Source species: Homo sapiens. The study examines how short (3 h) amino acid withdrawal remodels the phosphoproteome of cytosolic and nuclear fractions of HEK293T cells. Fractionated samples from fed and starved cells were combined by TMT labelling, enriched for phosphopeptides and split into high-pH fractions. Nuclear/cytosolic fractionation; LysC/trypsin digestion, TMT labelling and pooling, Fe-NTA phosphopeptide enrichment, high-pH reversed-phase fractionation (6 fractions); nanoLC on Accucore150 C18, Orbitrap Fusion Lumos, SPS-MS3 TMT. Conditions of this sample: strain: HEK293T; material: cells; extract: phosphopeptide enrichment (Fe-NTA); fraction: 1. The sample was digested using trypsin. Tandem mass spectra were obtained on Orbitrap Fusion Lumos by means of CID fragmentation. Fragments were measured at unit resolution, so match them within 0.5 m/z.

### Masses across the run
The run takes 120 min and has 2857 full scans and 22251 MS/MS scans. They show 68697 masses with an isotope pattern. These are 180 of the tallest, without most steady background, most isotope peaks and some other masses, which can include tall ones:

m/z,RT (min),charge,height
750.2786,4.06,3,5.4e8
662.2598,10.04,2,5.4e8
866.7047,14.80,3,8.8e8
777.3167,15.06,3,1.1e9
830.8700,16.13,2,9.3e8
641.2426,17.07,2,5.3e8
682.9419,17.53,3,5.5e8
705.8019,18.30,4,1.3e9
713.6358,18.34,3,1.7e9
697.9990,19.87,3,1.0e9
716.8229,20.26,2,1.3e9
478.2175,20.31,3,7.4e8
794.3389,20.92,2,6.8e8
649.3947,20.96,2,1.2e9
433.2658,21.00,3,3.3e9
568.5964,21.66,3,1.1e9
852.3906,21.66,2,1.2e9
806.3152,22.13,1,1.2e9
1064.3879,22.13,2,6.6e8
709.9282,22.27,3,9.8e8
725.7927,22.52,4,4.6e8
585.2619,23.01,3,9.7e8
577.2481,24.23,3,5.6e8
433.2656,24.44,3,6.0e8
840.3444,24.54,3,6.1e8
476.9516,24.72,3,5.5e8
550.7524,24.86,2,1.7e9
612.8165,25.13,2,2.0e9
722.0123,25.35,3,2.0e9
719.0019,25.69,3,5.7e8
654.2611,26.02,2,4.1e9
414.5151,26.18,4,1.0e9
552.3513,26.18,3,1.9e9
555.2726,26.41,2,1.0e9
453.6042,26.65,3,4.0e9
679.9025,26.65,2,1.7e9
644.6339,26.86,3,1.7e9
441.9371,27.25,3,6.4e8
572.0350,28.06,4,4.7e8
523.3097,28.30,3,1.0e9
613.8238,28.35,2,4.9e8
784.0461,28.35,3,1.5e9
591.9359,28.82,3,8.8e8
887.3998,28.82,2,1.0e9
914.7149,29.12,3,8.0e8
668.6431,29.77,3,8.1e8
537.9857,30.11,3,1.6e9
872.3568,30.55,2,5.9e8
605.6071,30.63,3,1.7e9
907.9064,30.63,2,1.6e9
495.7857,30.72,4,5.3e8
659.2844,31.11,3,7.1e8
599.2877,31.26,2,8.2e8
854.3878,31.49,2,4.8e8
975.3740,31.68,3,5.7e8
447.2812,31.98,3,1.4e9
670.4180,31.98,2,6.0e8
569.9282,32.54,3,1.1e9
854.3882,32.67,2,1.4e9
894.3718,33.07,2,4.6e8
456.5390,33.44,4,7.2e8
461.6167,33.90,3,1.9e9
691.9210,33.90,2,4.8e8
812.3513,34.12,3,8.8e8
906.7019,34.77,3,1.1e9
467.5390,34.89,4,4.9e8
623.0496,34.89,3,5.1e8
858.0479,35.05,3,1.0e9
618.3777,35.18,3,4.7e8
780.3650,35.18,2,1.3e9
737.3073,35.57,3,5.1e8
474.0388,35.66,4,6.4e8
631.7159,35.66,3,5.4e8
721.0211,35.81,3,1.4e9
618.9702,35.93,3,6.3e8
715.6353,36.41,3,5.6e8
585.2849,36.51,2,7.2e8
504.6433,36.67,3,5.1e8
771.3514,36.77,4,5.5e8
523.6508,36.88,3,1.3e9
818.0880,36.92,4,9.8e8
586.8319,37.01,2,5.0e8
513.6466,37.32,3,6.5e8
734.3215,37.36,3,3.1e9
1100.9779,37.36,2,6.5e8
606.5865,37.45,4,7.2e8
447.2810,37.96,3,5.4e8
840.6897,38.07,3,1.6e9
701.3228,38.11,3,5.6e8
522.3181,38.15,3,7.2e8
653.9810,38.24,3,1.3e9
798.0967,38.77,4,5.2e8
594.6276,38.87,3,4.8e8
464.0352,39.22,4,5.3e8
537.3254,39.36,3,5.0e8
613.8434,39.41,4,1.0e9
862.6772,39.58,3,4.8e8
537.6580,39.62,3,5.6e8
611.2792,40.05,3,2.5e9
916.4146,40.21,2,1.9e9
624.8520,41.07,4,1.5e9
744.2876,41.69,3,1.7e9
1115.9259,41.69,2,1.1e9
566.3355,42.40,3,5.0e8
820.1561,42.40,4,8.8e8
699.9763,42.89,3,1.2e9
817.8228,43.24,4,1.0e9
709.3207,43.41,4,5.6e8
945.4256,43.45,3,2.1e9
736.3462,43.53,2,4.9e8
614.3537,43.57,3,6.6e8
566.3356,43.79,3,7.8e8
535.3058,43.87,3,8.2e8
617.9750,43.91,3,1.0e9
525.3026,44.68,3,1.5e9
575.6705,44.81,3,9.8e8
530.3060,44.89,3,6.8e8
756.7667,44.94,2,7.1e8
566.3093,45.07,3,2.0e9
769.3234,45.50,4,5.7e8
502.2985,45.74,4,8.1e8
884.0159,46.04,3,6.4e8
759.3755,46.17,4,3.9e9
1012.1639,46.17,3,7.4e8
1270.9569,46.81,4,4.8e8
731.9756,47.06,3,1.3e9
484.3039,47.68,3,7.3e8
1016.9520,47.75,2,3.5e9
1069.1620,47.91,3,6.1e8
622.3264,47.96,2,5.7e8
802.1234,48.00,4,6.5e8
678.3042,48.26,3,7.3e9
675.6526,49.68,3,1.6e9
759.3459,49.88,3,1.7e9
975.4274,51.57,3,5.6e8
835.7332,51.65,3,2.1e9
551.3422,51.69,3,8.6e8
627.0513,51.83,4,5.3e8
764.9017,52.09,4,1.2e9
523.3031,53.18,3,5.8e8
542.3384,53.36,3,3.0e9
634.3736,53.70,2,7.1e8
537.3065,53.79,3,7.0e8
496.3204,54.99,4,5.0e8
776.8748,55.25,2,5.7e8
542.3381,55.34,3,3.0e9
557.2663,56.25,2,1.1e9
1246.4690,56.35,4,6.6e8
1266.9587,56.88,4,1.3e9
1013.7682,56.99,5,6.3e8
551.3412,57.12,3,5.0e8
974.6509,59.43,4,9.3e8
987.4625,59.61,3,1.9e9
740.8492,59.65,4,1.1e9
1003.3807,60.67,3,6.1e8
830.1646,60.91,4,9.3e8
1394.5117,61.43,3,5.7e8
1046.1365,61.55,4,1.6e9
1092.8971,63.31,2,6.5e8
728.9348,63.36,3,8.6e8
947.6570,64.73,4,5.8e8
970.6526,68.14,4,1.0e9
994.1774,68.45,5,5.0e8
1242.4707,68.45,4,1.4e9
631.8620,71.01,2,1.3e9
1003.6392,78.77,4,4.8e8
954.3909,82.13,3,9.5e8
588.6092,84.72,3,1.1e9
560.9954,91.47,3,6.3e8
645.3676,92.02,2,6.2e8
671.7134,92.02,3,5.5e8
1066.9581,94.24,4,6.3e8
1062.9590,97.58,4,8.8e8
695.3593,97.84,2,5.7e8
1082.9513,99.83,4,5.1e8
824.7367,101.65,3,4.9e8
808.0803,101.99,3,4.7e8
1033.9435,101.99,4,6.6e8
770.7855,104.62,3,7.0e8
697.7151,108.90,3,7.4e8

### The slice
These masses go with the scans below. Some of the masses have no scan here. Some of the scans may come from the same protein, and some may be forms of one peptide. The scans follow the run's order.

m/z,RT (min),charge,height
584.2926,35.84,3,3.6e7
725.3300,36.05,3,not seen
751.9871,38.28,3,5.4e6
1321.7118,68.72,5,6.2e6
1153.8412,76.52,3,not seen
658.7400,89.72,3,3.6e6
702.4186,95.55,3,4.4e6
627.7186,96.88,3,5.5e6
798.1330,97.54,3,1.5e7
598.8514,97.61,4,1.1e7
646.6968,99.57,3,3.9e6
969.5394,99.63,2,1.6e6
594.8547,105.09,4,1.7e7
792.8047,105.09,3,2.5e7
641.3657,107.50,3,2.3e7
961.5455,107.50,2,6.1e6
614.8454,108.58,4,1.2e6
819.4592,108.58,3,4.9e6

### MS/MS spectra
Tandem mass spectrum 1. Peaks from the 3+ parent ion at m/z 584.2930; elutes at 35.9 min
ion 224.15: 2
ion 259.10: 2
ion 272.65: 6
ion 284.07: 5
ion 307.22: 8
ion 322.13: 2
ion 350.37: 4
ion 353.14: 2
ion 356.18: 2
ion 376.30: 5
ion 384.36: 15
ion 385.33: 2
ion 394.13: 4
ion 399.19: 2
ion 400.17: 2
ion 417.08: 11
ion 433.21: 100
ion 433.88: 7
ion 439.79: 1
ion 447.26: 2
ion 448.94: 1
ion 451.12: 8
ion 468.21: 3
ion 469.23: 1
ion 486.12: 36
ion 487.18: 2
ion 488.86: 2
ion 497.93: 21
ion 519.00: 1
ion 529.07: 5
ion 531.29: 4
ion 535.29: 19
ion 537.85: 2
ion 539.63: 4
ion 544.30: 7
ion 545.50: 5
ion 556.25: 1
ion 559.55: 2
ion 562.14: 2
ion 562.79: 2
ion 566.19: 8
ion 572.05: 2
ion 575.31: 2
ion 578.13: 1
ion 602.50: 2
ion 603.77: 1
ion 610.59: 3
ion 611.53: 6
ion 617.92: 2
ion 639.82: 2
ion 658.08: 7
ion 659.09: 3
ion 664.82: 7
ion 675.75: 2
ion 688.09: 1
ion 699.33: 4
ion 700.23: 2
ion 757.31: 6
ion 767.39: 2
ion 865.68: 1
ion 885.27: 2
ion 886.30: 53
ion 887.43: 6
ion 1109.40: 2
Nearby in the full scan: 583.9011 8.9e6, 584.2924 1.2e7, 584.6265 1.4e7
Candidate: (tmt)-ETAPEEPGS(ph)PAK(tmt) (0.99)
What each peak is: y1 at 376.30, y2 at 447.26, y3 at 544.30, y3++ at 272.65, y6++ at 433.21, y7++ at 497.93, b3 at 531.29, b5 at 757.31, b6 at 886.30, y4-H3PO4++ at 307.22, y6-H3PO4 at 767.39, y6-H3PO4++ at 384.36, b9-H3PO4 at 1109.40, b6 iso1 at 887.43

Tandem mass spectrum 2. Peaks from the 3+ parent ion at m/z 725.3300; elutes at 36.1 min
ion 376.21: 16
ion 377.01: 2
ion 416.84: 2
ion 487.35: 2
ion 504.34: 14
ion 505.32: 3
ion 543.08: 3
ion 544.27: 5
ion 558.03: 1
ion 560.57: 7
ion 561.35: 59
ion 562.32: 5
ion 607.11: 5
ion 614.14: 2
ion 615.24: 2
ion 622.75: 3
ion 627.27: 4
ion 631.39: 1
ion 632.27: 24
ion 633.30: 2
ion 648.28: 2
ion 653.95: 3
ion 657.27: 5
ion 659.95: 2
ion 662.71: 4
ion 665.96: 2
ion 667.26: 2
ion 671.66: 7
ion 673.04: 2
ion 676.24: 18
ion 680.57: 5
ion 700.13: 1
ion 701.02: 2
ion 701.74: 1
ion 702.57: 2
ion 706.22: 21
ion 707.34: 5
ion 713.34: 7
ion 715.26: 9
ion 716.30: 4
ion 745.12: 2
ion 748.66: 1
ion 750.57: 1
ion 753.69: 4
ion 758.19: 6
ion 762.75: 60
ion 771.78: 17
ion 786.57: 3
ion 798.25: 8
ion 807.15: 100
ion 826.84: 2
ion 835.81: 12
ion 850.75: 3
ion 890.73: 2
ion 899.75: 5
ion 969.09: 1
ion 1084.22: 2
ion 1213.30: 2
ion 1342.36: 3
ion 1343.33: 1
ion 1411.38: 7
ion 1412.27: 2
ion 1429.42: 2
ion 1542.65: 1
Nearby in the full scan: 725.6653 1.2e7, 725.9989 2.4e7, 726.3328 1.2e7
Candidate: (ac)-ASGTASRS(ph)EDEESLAGQK(tmt) (0.40); alternatively (ac)-AS(ph)GTASRSEDEESLAGQK(tmt) (0.20); alternatively (ac)-ASGTAS(ph)RSEDEESLAGQK(tmt) (0.15); alternatively (ac)-ASGT(ph)ASRSEDEESLAGQK(tmt) (0.15)
What each peak is for the first candidate: y1 at 376.21, y2 at 504.34, y3 at 561.35, y4 at 632.27, y6++ at 416.84, b11 at 1213.30, b12 at 1342.36, b12++ at 671.66, b13++ at 715.26, b14 at 1542.65, b14++ at 771.78, b15++ at 807.15, b16++ at 835.81, y3-NH3 at 544.27, y4-NH3 at 615.24, y11-H3PO4++ at 702.57, b12-H3PO4++ at 622.75, b12-H2O++ at 662.71, b13-H2O at 1411.38, b13-H2O++ at 706.22, b14-H2O++ at 762.75, b15-H3PO4++ at 758.19, b15-H2O++ at 798.25, b17-H3PO4++ at 850.75, y2 iso1 at 505.32, y3 iso1 at 562.32, y4 iso1 at 633.30, b12 iso1 at 1343.33, b13-H2O iso1 at 1412.27

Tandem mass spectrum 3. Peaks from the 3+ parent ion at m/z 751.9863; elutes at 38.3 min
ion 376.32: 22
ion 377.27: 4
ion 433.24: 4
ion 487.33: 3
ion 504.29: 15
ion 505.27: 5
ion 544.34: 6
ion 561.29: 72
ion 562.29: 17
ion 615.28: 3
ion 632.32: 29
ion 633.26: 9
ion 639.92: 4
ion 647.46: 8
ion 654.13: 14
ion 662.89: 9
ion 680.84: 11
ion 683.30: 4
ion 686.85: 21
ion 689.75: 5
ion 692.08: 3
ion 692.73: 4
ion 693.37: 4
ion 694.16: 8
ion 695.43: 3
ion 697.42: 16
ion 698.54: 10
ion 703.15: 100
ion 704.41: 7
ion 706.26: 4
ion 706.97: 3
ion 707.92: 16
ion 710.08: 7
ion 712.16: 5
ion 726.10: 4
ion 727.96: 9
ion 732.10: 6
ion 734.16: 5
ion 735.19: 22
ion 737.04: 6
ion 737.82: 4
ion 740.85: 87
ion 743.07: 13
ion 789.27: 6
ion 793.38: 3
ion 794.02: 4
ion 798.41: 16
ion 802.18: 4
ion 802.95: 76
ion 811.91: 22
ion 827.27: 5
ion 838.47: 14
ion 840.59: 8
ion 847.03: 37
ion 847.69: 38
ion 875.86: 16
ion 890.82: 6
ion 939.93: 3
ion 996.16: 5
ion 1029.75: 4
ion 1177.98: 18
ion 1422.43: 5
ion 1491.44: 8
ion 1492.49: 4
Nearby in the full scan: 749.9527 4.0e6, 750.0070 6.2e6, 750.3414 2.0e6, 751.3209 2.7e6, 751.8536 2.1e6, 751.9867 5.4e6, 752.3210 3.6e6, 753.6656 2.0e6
Candidate: (ac)-AS(ph)GTAS(ph)RSEDEESLAGQK(tmt) (0.35); alternatively (ac)-AS(ph)GT(ph)ASRSEDEESLAGQK(tmt) (0.25); alternatively (ac)-ASGT(ph)AS(ph)RSEDEESLAGQK(tmt) (0.15); alternatively (ac)-AS(ph)GTASRS(ph)EDEESLAGQK(tmt) (0.10)
What each peak is for the first candidate: y1 at 376.32, y2 at 504.29, y3 at 561.29, y4 at 632.32, y12++ at 789.27, b11++ at 647.46, b12 at 1422.43, b14++ at 811.91, b15++ at 847.69, b16++ at 875.86, b17++ at 939.93, y2-NH3 at 487.33, y3-NH3 at 544.34, y4-NH3 at 615.28, b7-H3PO4 at 735.19, b12-H3PO4++ at 662.89, b13-H2O at 1491.44, b13-H3PO4++ at 706.26, b14-H2O++ at 802.95, b15-H3PO4++ at 798.41, b15-H2O++ at 838.47, b16-H3PO4++ at 827.27, b17-H3PO4++ at 890.82, y1 iso1 at 377.27, y2 iso1 at 505.27, y3 iso1 at 562.29, y4 iso1 at 633.26, b13-H2O iso1 at 1492.49

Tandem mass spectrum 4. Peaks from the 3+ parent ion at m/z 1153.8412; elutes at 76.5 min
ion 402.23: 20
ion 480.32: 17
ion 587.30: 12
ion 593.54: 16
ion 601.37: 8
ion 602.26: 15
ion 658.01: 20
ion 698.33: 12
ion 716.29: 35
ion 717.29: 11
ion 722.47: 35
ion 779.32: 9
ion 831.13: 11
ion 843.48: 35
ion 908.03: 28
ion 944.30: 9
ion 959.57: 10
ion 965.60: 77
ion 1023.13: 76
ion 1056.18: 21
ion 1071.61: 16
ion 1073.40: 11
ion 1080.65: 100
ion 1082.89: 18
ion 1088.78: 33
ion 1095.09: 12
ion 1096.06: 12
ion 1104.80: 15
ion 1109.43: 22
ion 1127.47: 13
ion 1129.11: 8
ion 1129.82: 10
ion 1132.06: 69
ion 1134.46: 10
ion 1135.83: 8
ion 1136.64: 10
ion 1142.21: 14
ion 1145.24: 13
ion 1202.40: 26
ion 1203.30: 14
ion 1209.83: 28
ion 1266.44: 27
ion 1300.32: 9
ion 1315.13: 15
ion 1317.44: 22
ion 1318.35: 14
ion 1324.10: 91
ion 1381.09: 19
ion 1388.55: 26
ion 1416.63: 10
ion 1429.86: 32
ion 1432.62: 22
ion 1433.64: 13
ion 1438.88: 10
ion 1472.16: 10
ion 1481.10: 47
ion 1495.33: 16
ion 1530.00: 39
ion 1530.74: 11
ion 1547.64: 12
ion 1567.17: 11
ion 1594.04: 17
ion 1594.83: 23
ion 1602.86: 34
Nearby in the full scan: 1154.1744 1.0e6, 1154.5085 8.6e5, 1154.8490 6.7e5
Candidate: (tmt)-GDAEK(tmt)PEEELEEDDDEELDETLS(ph)ER (0.90); alternatively (tmt)-GDAEK(tmt)PEEELEEDDDEELDET(ph)LSER (0.10)
What each peak is for the first candidate: y10 at 1300.32, y12 at 1530.74, y21++ at 1429.86, b2 at 402.23, b4 at 602.26, b5 at 959.57, b5++ at 480.32, b7++ at 593.54, b8++ at 658.01, b9++ at 722.47, b11++ at 843.48, b12++ at 908.03, b13++ at 965.60, b14++ at 1023.13, b15++ at 1080.65, b16++ at 1145.24, b17++ at 1209.83, b18++ at 1266.44, b20++ at 1388.55, b21++ at 1438.88, b22++ at 1495.33, y5-H3PO4 at 587.30, y6-H3PO4 at 716.29, y11-H3PO4 at 1317.44, y12-H3PO4 at 1432.62, y13-H3PO4 at 1547.64, y18-H2O++ at 1129.11, b15-H2O++ at 1071.61, b16-H2O++ at 1135.83, y17++ or y9-H3PO4 at 1073.40, y23++ or b23-H3PO4++ at 1530.00, y6-H3PO4 iso1 at 717.29, y11-H3PO4 iso1 at 1318.35, y12-H3PO4 iso1 at 1433.64

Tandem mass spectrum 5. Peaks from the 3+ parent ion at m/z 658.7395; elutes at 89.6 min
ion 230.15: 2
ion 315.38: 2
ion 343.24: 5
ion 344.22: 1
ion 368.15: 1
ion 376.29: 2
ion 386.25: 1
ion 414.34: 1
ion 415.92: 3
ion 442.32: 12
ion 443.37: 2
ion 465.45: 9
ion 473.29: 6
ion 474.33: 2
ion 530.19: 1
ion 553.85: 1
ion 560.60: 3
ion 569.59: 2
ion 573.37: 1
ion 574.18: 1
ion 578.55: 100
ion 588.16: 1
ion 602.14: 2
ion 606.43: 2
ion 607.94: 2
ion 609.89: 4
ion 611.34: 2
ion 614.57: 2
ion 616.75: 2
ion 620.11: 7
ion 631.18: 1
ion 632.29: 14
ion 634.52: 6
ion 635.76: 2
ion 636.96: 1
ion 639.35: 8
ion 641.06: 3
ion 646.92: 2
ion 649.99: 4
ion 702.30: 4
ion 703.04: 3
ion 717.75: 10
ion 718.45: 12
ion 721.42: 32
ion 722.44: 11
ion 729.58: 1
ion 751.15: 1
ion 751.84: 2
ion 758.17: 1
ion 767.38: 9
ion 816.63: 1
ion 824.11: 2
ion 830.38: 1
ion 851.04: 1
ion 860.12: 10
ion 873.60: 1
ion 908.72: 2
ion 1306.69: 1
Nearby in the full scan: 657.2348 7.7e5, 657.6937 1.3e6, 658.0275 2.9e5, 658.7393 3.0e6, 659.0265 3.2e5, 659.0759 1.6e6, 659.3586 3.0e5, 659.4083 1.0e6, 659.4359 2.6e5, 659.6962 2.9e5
Candidate: (tmt)-LVPVT(ph)PEVK(tmt)PK(tmt) (0.99)
What each peak is: y1 at 376.29, y2 at 473.29, y3++ at 415.92, y4++ at 465.45, y6++ at 578.55, y8++ at 718.45, b1 at 343.24, b2 at 442.32, y7-H3PO4++ at 620.11, b5-H3PO4 at 721.42, b9-H3PO4++ at 702.30, y9++ or y10-H3PO4++ at 767.38, b2 iso1 at 443.37, y2 iso1 at 474.33, b5-H3PO4 iso1 at 722.44

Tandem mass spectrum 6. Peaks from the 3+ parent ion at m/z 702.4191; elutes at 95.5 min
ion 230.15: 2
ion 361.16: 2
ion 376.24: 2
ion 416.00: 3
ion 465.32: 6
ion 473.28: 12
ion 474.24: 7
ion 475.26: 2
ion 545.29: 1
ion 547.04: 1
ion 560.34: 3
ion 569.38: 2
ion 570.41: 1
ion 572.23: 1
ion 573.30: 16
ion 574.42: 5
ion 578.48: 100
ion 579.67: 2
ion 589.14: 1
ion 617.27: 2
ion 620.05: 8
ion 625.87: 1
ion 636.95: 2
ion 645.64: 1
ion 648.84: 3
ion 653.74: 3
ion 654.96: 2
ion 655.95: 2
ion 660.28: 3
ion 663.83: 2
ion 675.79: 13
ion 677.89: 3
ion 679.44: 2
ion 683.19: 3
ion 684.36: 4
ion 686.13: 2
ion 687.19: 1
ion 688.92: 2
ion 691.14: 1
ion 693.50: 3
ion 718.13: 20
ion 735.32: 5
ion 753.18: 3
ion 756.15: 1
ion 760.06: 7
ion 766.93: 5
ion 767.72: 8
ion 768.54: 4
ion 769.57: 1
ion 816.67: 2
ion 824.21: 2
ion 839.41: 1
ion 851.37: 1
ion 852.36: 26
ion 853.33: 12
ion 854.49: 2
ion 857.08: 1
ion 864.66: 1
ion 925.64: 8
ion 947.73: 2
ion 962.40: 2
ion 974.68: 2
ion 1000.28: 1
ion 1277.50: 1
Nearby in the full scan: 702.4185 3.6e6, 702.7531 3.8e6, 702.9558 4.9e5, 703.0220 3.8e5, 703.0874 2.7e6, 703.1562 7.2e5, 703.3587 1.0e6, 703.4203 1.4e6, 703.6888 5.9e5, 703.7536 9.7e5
Relative to scan 5, this peptide measures about 131.04 Da heavier. Recurring here: scan 5's y2, y3++, y4++ and y6++. Shifted by that mass: that scan's b2 to 573.30 (b3 here).
Candidate: (tmt)-MLVPVT(ph)PEVK(tmt)PK(tmt) (0.99)
What each peak is: y2 at 473.28, y3++ at 416.00, y4++ at 465.32, y6++ at 578.48, y9++ at 766.93, b3 at 573.30, y6-H2O++ at 569.38, y7-H3PO4++ at 620.05, y11-H3PO4++ at 824.21, b6-H3PO4 at 852.36, y9-H3PO4++ or y8++ at 718.13, b3 iso1 at 574.42, b6-H3PO4 iso1 at 853.33

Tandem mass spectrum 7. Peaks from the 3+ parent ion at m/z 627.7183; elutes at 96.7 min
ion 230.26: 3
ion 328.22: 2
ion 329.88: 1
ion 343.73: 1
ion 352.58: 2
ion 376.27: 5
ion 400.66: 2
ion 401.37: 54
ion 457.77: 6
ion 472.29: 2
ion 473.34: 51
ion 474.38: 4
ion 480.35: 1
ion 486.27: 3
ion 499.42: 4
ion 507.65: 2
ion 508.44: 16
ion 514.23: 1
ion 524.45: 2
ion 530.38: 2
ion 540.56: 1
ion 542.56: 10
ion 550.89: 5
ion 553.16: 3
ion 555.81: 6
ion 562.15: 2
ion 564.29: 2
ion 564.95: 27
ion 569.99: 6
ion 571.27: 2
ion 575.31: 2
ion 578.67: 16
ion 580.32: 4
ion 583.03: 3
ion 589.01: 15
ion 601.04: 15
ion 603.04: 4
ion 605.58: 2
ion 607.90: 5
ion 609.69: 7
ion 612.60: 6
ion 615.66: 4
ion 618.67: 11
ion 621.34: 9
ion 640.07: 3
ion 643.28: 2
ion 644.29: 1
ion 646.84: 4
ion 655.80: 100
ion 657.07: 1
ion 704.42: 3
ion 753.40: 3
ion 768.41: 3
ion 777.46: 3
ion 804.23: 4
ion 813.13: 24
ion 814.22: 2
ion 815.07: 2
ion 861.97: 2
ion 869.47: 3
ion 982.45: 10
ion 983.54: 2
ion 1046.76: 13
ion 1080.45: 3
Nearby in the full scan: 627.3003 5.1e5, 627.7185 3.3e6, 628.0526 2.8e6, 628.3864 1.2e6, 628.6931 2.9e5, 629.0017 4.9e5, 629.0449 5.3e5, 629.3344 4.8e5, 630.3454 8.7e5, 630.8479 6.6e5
Candidate: (tmt)-K(tmt)VDLTLLS(ph)PK(tmt) (0.99)
What each peak is: y1 at 376.27, y2 at 473.34, b3++ at 401.37, b4++ at 457.77, b5++ at 508.44, b6++ at 564.95, b7++ at 621.34, y3-H3PO4 at 542.56, y6-H3PO4 at 869.47, b8-H3PO4++ at 655.80, b9-H3PO4++ at 704.42, y2 iso1 at 474.38

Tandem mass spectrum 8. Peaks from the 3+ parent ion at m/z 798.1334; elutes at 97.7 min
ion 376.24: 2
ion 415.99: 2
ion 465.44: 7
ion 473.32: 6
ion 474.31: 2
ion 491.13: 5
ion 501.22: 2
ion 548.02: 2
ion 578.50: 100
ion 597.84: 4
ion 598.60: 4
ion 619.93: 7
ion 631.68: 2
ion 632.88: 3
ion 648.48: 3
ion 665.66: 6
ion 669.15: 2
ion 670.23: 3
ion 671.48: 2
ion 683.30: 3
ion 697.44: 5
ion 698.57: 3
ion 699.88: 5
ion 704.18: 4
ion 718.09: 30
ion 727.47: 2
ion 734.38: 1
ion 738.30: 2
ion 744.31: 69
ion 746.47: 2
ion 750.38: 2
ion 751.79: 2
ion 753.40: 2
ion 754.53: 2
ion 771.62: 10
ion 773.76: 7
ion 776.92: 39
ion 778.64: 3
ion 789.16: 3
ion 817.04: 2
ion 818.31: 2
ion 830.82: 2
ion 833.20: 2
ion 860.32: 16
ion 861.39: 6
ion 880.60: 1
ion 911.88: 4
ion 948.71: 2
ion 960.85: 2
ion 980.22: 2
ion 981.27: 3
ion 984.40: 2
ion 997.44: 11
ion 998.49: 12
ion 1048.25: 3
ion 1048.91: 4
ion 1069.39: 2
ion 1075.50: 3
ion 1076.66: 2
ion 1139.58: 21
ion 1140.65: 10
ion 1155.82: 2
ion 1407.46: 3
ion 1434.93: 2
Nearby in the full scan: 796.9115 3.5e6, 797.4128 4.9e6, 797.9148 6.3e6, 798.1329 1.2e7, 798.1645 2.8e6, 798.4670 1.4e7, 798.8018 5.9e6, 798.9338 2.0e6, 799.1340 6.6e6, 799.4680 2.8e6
Against scan 6, the neutral mass is about 287.14 Da heavier. Shared peaks include scan 6's y4++ and y6++. Moved by the same mass: that scan's b3 to 860.32 (b6 here).
Candidate: (tmt)-LSAM(ox)LVPVT(ph)PEVK(tmt)PK(tmt) (0.99)
What each peak is: y1 at 376.24, y4++ at 465.44, y6++ at 578.50, b4 at 648.48, b6 at 860.32, y9-H3PO4 at 1434.93, y9-H3PO4++ at 718.09, b9-H3PO4 at 1139.58, b11-H3PO4++ at 683.30, b6 iso1 at 861.39, b9-H3PO4 iso1 at 1140.65

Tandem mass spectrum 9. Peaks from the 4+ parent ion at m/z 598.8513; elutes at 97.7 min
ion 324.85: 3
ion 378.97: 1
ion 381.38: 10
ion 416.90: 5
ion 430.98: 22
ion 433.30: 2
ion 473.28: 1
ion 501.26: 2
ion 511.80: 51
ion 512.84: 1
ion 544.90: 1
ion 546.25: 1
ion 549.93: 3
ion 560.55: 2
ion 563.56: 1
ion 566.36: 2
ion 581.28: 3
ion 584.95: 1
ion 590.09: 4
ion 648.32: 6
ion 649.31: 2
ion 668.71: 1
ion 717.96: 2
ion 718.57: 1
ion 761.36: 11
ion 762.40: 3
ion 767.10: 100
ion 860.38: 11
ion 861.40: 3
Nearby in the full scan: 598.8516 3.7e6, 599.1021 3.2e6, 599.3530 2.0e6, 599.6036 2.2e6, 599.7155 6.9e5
Candidate: (tmt)-LSAM(ox)LVPVT(ph)PEVK(tmt)PK(tmt) (0.99)
What each peak is: y9++ at 767.10, y9+++ at 511.80, b3 at 501.26, b4 at 648.32, b5 at 761.36, b5++ at 381.38, b6 at 860.38, b6++ at 430.98, y9-H3PO4++ at 717.96, b4 iso1 at 649.31, b5 iso1 at 762.40, b6 iso1 at 861.40

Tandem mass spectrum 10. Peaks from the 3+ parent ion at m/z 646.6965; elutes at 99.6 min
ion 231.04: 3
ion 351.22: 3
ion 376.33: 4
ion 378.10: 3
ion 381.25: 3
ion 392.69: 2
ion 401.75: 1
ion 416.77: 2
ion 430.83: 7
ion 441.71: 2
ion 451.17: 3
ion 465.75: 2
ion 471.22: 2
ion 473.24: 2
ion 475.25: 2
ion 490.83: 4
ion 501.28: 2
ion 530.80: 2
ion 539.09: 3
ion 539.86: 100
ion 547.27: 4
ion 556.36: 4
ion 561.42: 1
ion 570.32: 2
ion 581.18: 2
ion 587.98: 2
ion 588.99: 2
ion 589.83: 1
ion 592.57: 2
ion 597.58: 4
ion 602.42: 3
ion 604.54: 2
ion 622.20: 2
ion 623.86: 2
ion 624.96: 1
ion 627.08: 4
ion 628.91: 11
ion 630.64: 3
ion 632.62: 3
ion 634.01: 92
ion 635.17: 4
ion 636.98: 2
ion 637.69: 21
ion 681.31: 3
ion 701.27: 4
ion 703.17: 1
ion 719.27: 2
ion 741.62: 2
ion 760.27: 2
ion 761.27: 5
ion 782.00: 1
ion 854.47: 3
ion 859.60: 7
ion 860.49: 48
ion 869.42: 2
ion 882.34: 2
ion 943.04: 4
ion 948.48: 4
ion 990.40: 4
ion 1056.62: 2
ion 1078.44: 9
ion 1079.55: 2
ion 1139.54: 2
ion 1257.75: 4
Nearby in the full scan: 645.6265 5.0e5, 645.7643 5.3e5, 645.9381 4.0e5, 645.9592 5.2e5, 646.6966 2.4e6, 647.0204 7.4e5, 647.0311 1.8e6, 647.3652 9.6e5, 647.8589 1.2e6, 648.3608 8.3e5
Relative to scan 9, the neutral mass is about 454.31 Da lighter. The peaks in common include scan 9's b5, b6 and b6++. Moved by the same mass, divided by the ion's charge: that scan's y9++ to 539.86 (y7++ here).
Candidate: (tmt)-LSAM(ox)LVPVT(ph)PEVK(tmt) (0.99)
What each peak is: y1 at 376.33, y4 at 701.27, y4++ at 351.22, y7 at 1078.44, y7++ at 539.86, b5 at 761.27, b6 at 860.49, b6++ at 430.83, y7-H3PO4++ at 490.83, y9-NH3++ at 637.69, b9-H3PO4 at 1139.54, b9-H3PO4++ at 570.32, a3 at 473.24

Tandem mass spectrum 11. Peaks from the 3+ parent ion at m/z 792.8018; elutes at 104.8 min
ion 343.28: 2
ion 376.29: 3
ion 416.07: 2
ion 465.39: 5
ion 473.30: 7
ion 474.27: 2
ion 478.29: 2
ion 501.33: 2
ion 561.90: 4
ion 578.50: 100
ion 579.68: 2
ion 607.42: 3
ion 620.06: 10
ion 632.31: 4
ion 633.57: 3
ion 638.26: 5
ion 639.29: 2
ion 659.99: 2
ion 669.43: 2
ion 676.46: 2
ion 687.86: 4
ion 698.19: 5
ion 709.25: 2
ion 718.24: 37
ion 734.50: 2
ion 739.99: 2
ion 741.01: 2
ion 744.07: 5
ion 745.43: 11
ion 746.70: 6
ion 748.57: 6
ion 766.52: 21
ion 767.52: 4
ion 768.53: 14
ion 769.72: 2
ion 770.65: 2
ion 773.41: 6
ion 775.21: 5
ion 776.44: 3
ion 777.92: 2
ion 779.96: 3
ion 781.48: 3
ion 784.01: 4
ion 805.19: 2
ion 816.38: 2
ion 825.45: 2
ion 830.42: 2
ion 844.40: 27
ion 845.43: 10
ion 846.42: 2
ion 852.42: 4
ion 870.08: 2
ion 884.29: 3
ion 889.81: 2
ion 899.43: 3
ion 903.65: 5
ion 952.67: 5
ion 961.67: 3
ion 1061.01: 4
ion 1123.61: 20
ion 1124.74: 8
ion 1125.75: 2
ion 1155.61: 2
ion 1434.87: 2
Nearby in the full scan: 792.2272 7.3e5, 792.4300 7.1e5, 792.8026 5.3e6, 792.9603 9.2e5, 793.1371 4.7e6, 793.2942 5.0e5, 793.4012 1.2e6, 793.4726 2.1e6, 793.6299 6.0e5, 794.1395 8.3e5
Compared with scan 9, the neutral mass is about 15.99 Da lighter. Recurring here: scan 9's b3. Moved by the same mass: that scan's b4 to 632.31, b5 to 745.43, b6 to 844.40.
Candidate: (tmt)-LSAMLVPVT(ph)PEVK(tmt)PK(tmt) (0.99)
What each peak is: y1 at 376.29, y4++ at 465.39, y6++ at 578.50, b1 at 343.28, b3 at 501.33, b4 at 632.31, b5 at 745.43, b6 at 844.40, y7-H3PO4++ at 620.06, y9-H3PO4 at 1434.87, y12-H3PO4++ at 889.81, b9-H3PO4 at 1123.61, b13-H3PO4++ at 903.65, y8++ or y9-H3PO4++ at 718.24, b6 iso1 at 845.43, b9-H3PO4 iso1 at 1124.74

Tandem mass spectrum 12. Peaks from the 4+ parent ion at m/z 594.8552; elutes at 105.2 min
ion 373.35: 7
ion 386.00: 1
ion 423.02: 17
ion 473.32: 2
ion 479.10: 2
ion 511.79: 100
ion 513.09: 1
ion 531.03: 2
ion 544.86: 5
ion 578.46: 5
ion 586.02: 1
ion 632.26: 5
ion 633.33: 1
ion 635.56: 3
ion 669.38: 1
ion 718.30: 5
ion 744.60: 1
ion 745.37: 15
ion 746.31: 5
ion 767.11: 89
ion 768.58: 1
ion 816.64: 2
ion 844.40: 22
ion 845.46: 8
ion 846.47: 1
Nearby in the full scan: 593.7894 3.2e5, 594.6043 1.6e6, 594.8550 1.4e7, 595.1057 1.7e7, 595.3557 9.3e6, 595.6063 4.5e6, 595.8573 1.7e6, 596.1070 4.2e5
Same neutral mass as scan 11, in a different charge state and at about the same time. Shared peaks include scan 11's b4, b5, b6 and y6++.
Candidate: (tmt)-LSAMLVPVT(ph)PEVK(tmt)PK(tmt) (0.99)
What each peak is: y6++ at 578.46, y9++ at 767.11, y10+++ at 544.86, b4 at 632.26, b5 at 745.37, b5++ at 373.35, b6 at 844.40, b6++ at 423.02, y9+++ or b8-H2O++ at 511.79, b4 iso1 at 633.33, b5 iso1 at 746.31, b6 iso1 at 845.46

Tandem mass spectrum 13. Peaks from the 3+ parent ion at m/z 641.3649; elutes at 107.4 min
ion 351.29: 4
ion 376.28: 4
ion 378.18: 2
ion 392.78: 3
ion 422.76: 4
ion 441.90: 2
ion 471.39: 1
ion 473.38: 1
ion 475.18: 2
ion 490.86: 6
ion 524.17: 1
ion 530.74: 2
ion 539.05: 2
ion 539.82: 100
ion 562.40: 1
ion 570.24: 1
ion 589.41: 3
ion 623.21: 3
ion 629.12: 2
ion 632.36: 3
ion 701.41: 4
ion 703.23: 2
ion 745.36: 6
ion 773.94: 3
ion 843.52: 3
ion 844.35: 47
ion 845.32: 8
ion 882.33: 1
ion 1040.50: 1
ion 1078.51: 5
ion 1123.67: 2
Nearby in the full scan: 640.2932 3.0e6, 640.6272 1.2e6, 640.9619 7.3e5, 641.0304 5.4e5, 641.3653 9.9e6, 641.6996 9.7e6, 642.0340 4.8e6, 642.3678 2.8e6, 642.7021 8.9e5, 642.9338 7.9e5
Compared with scan 10, the neutral mass is about 15.99 Da lighter. Recurring here: scan 10's y1, y4, y4++, y7 and y7++. Shifted by that mass, divided by the ion's charge: that scan's b5 to 745.36, b6 to 844.35, b6++ to 422.76.
Candidate: (tmt)-LSAMLVPVT(ph)PEVK(tmt) (0.99)
What each peak is: y1 at 376.28, y2 at 475.18, y4 at 701.41, y4++ at 351.29, y7 at 1078.51, y7++ at 539.82, y8++ at 589.41, b4 at 632.36, b5 at 745.36, b6 at 844.35, b6++ at 422.76, b8 at 1040.50, b12++ at 773.94, y5-H3PO4++ at 392.78, y7-H3PO4++ at 490.86, b9-H3PO4 at 1123.67, b6 iso1 at 845.32

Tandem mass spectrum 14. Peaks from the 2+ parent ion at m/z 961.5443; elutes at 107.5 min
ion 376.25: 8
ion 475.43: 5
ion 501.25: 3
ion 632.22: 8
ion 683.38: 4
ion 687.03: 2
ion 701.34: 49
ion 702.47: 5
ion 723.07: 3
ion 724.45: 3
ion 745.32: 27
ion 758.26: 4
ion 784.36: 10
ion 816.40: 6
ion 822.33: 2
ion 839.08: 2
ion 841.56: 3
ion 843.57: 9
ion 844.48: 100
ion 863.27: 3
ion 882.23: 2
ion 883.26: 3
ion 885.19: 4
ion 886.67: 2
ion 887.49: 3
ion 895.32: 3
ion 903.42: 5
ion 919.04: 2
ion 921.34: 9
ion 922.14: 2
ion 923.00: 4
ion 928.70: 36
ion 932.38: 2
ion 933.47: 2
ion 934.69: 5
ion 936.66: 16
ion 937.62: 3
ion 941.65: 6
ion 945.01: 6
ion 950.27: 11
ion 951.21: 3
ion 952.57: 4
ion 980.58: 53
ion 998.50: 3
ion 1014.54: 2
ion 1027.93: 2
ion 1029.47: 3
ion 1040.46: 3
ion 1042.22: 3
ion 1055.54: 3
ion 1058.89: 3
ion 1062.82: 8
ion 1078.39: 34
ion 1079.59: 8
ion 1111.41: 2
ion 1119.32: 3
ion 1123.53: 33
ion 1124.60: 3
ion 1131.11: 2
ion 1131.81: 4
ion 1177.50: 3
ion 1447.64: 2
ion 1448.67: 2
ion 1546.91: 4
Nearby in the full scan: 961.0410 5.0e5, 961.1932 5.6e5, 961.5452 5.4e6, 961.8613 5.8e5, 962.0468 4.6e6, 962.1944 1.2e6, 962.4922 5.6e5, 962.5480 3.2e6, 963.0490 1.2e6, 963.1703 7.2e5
The same neutral mass as scan 13, at another charge and at about the same time. Shared peaks include that scan's b4, b5, b6, b8, y1, y2, y4 and y7.
Candidate: (tmt)-LSAMLVPVT(ph)PEVK(tmt) (0.99)
What each peak is: y1 at 376.25, y2 at 475.43, y4 at 701.34, y5 at 882.23, y7 at 1078.39, y8 at 1177.50, b3 at 501.25, b4 at 632.22, b5 at 745.32, b6 at 844.48, b7 at 941.65, b8 at 1040.46, b11 at 1447.64, b12 at 1546.91, y4-H2O at 683.38, y5-H3PO4 at 784.36, y7-H3PO4 at 980.58, b9-H3PO4 at 1123.53, precursor-H2O++ at 952.57, y4 iso1 at 702.47, b9-H3PO4 iso1 at 1124.60

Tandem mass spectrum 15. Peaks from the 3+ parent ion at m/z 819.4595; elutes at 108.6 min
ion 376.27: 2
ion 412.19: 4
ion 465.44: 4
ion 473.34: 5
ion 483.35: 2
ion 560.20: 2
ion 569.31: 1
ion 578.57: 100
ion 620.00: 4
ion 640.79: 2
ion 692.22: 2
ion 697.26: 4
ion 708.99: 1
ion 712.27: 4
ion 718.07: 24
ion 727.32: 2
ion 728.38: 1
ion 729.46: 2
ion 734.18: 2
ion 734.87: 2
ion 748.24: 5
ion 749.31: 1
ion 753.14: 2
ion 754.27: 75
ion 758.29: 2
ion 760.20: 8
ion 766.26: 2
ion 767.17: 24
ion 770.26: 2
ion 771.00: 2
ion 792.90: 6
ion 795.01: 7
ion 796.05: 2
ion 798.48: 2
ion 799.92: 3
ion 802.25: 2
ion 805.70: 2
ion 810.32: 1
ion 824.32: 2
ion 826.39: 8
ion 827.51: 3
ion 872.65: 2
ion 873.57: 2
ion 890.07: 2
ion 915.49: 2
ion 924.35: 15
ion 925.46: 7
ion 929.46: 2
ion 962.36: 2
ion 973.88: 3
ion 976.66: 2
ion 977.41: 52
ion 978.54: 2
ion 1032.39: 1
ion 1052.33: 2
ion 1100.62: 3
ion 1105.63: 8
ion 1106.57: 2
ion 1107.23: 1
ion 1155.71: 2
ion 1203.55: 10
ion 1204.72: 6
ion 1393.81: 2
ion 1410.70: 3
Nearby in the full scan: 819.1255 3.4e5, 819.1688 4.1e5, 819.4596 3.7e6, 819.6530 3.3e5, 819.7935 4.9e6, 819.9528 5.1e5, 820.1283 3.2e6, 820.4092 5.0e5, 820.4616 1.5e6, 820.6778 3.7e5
Relative to scan 12, the neutral mass is about 79.96 Da heavier. Shared peaks include that scan's y6++ and y9++. Shifted by that mass: that scan's b4 to 712.27, b6 to 924.35.
Candidate: (tmt)-LS(ph)AMLVPVT(ph)PEVK(tmt)PK(tmt) (0.99)
What each peak is: y2 at 473.34, y4++ at 465.44, y6++ at 578.57, y9++ at 767.17, y13++ at 973.88, b4 at 712.27, b6 at 924.35, y9-H3PO4++ at 718.07, y11-H3PO4++ at 824.32, b2-H3PO4 at 412.19, b3-H3PO4 at 483.35, b5-H3PO4 at 727.32, b6-H3PO4 at 826.39, b9-H3PO4 at 1203.55, b5-H3PO4 iso1 at 728.38, b6-H3PO4 iso1 at 827.51, b6 iso1 at 925.46, b9-H3PO4 iso1 at 1204.72

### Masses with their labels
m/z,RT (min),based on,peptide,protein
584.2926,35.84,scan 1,(tmt)-ETAPEEPGS(ph)PAK(tmt),ADD2
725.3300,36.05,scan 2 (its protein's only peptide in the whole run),(ac)-ASGTASRS(ph)EDEESLAGQK(tmt) (site uncertain),MCRS1 (rests on one peptide)
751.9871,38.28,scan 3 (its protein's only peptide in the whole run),(ac)-AS(ph)GTAS(ph)RSEDEESLAGQK(tmt) (site uncertain),MCRS1 (rests on one peptide)
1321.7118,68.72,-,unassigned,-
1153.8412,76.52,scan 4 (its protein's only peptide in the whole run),(tmt)-GDAEK(tmt)PEEELEEDDDEELDETLS(ph)ER (site uncertain),TOMM22 (rests on one peptide)
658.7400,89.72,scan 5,(tmt)-LVPVT(ph)PEVK(tmt)PK(tmt),HMGN5
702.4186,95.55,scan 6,(tmt)-MLVPVT(ph)PEVK(tmt)PK(tmt),HMGN5
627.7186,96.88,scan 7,(tmt)-K(tmt)VDLTLLS(ph)PK(tmt),a variant or close relative of MAP4
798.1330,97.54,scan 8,(tmt)-LSAM(ox)LVPVT(ph)PEVK(tmt)PK(tmt),HMGN5
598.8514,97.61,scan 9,(tmt)-LSAM(ox)LVPVT(ph)PEVK(tmt)PK(tmt),HMGN5
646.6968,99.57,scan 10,(tmt)-LSAM(ox)LVPVT(ph)PEVK(tmt),HMGN5
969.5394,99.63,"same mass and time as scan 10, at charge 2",(tmt)-LSAM(ox)LVPVT(ph)PEVK(tmt),HMGN5
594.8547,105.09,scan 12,(tmt)-LSAMLVPVT(ph)PEVK(tmt)PK(tmt),HMGN5
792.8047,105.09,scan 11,(tmt)-LSAMLVPVT(ph)PEVK(tmt)PK(tmt),HMGN5
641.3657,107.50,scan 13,(tmt)-LSAMLVPVT(ph)PEVK(tmt),HMGN5
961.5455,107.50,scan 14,(tmt)-LSAMLVPVT(ph)PEVK(tmt),HMGN5
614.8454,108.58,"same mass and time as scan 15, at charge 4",(tmt)-LS(ph)AMLVPVT(ph)PEVK(tmt)PK(tmt),HMGN5
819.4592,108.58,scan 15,(tmt)-LS(ph)AMLVPVT(ph)PEVK(tmt)PK(tmt),HMGN5

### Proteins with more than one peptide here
- Scans 5, 6, 8, 9, 10, 11, 12, 13, 14 and 15: 4 peptides of High mobility group nucleosome-binding domain-containing protein 5 (HMGN5, P82970). These scans cover residues 23-37 of its 282 residues.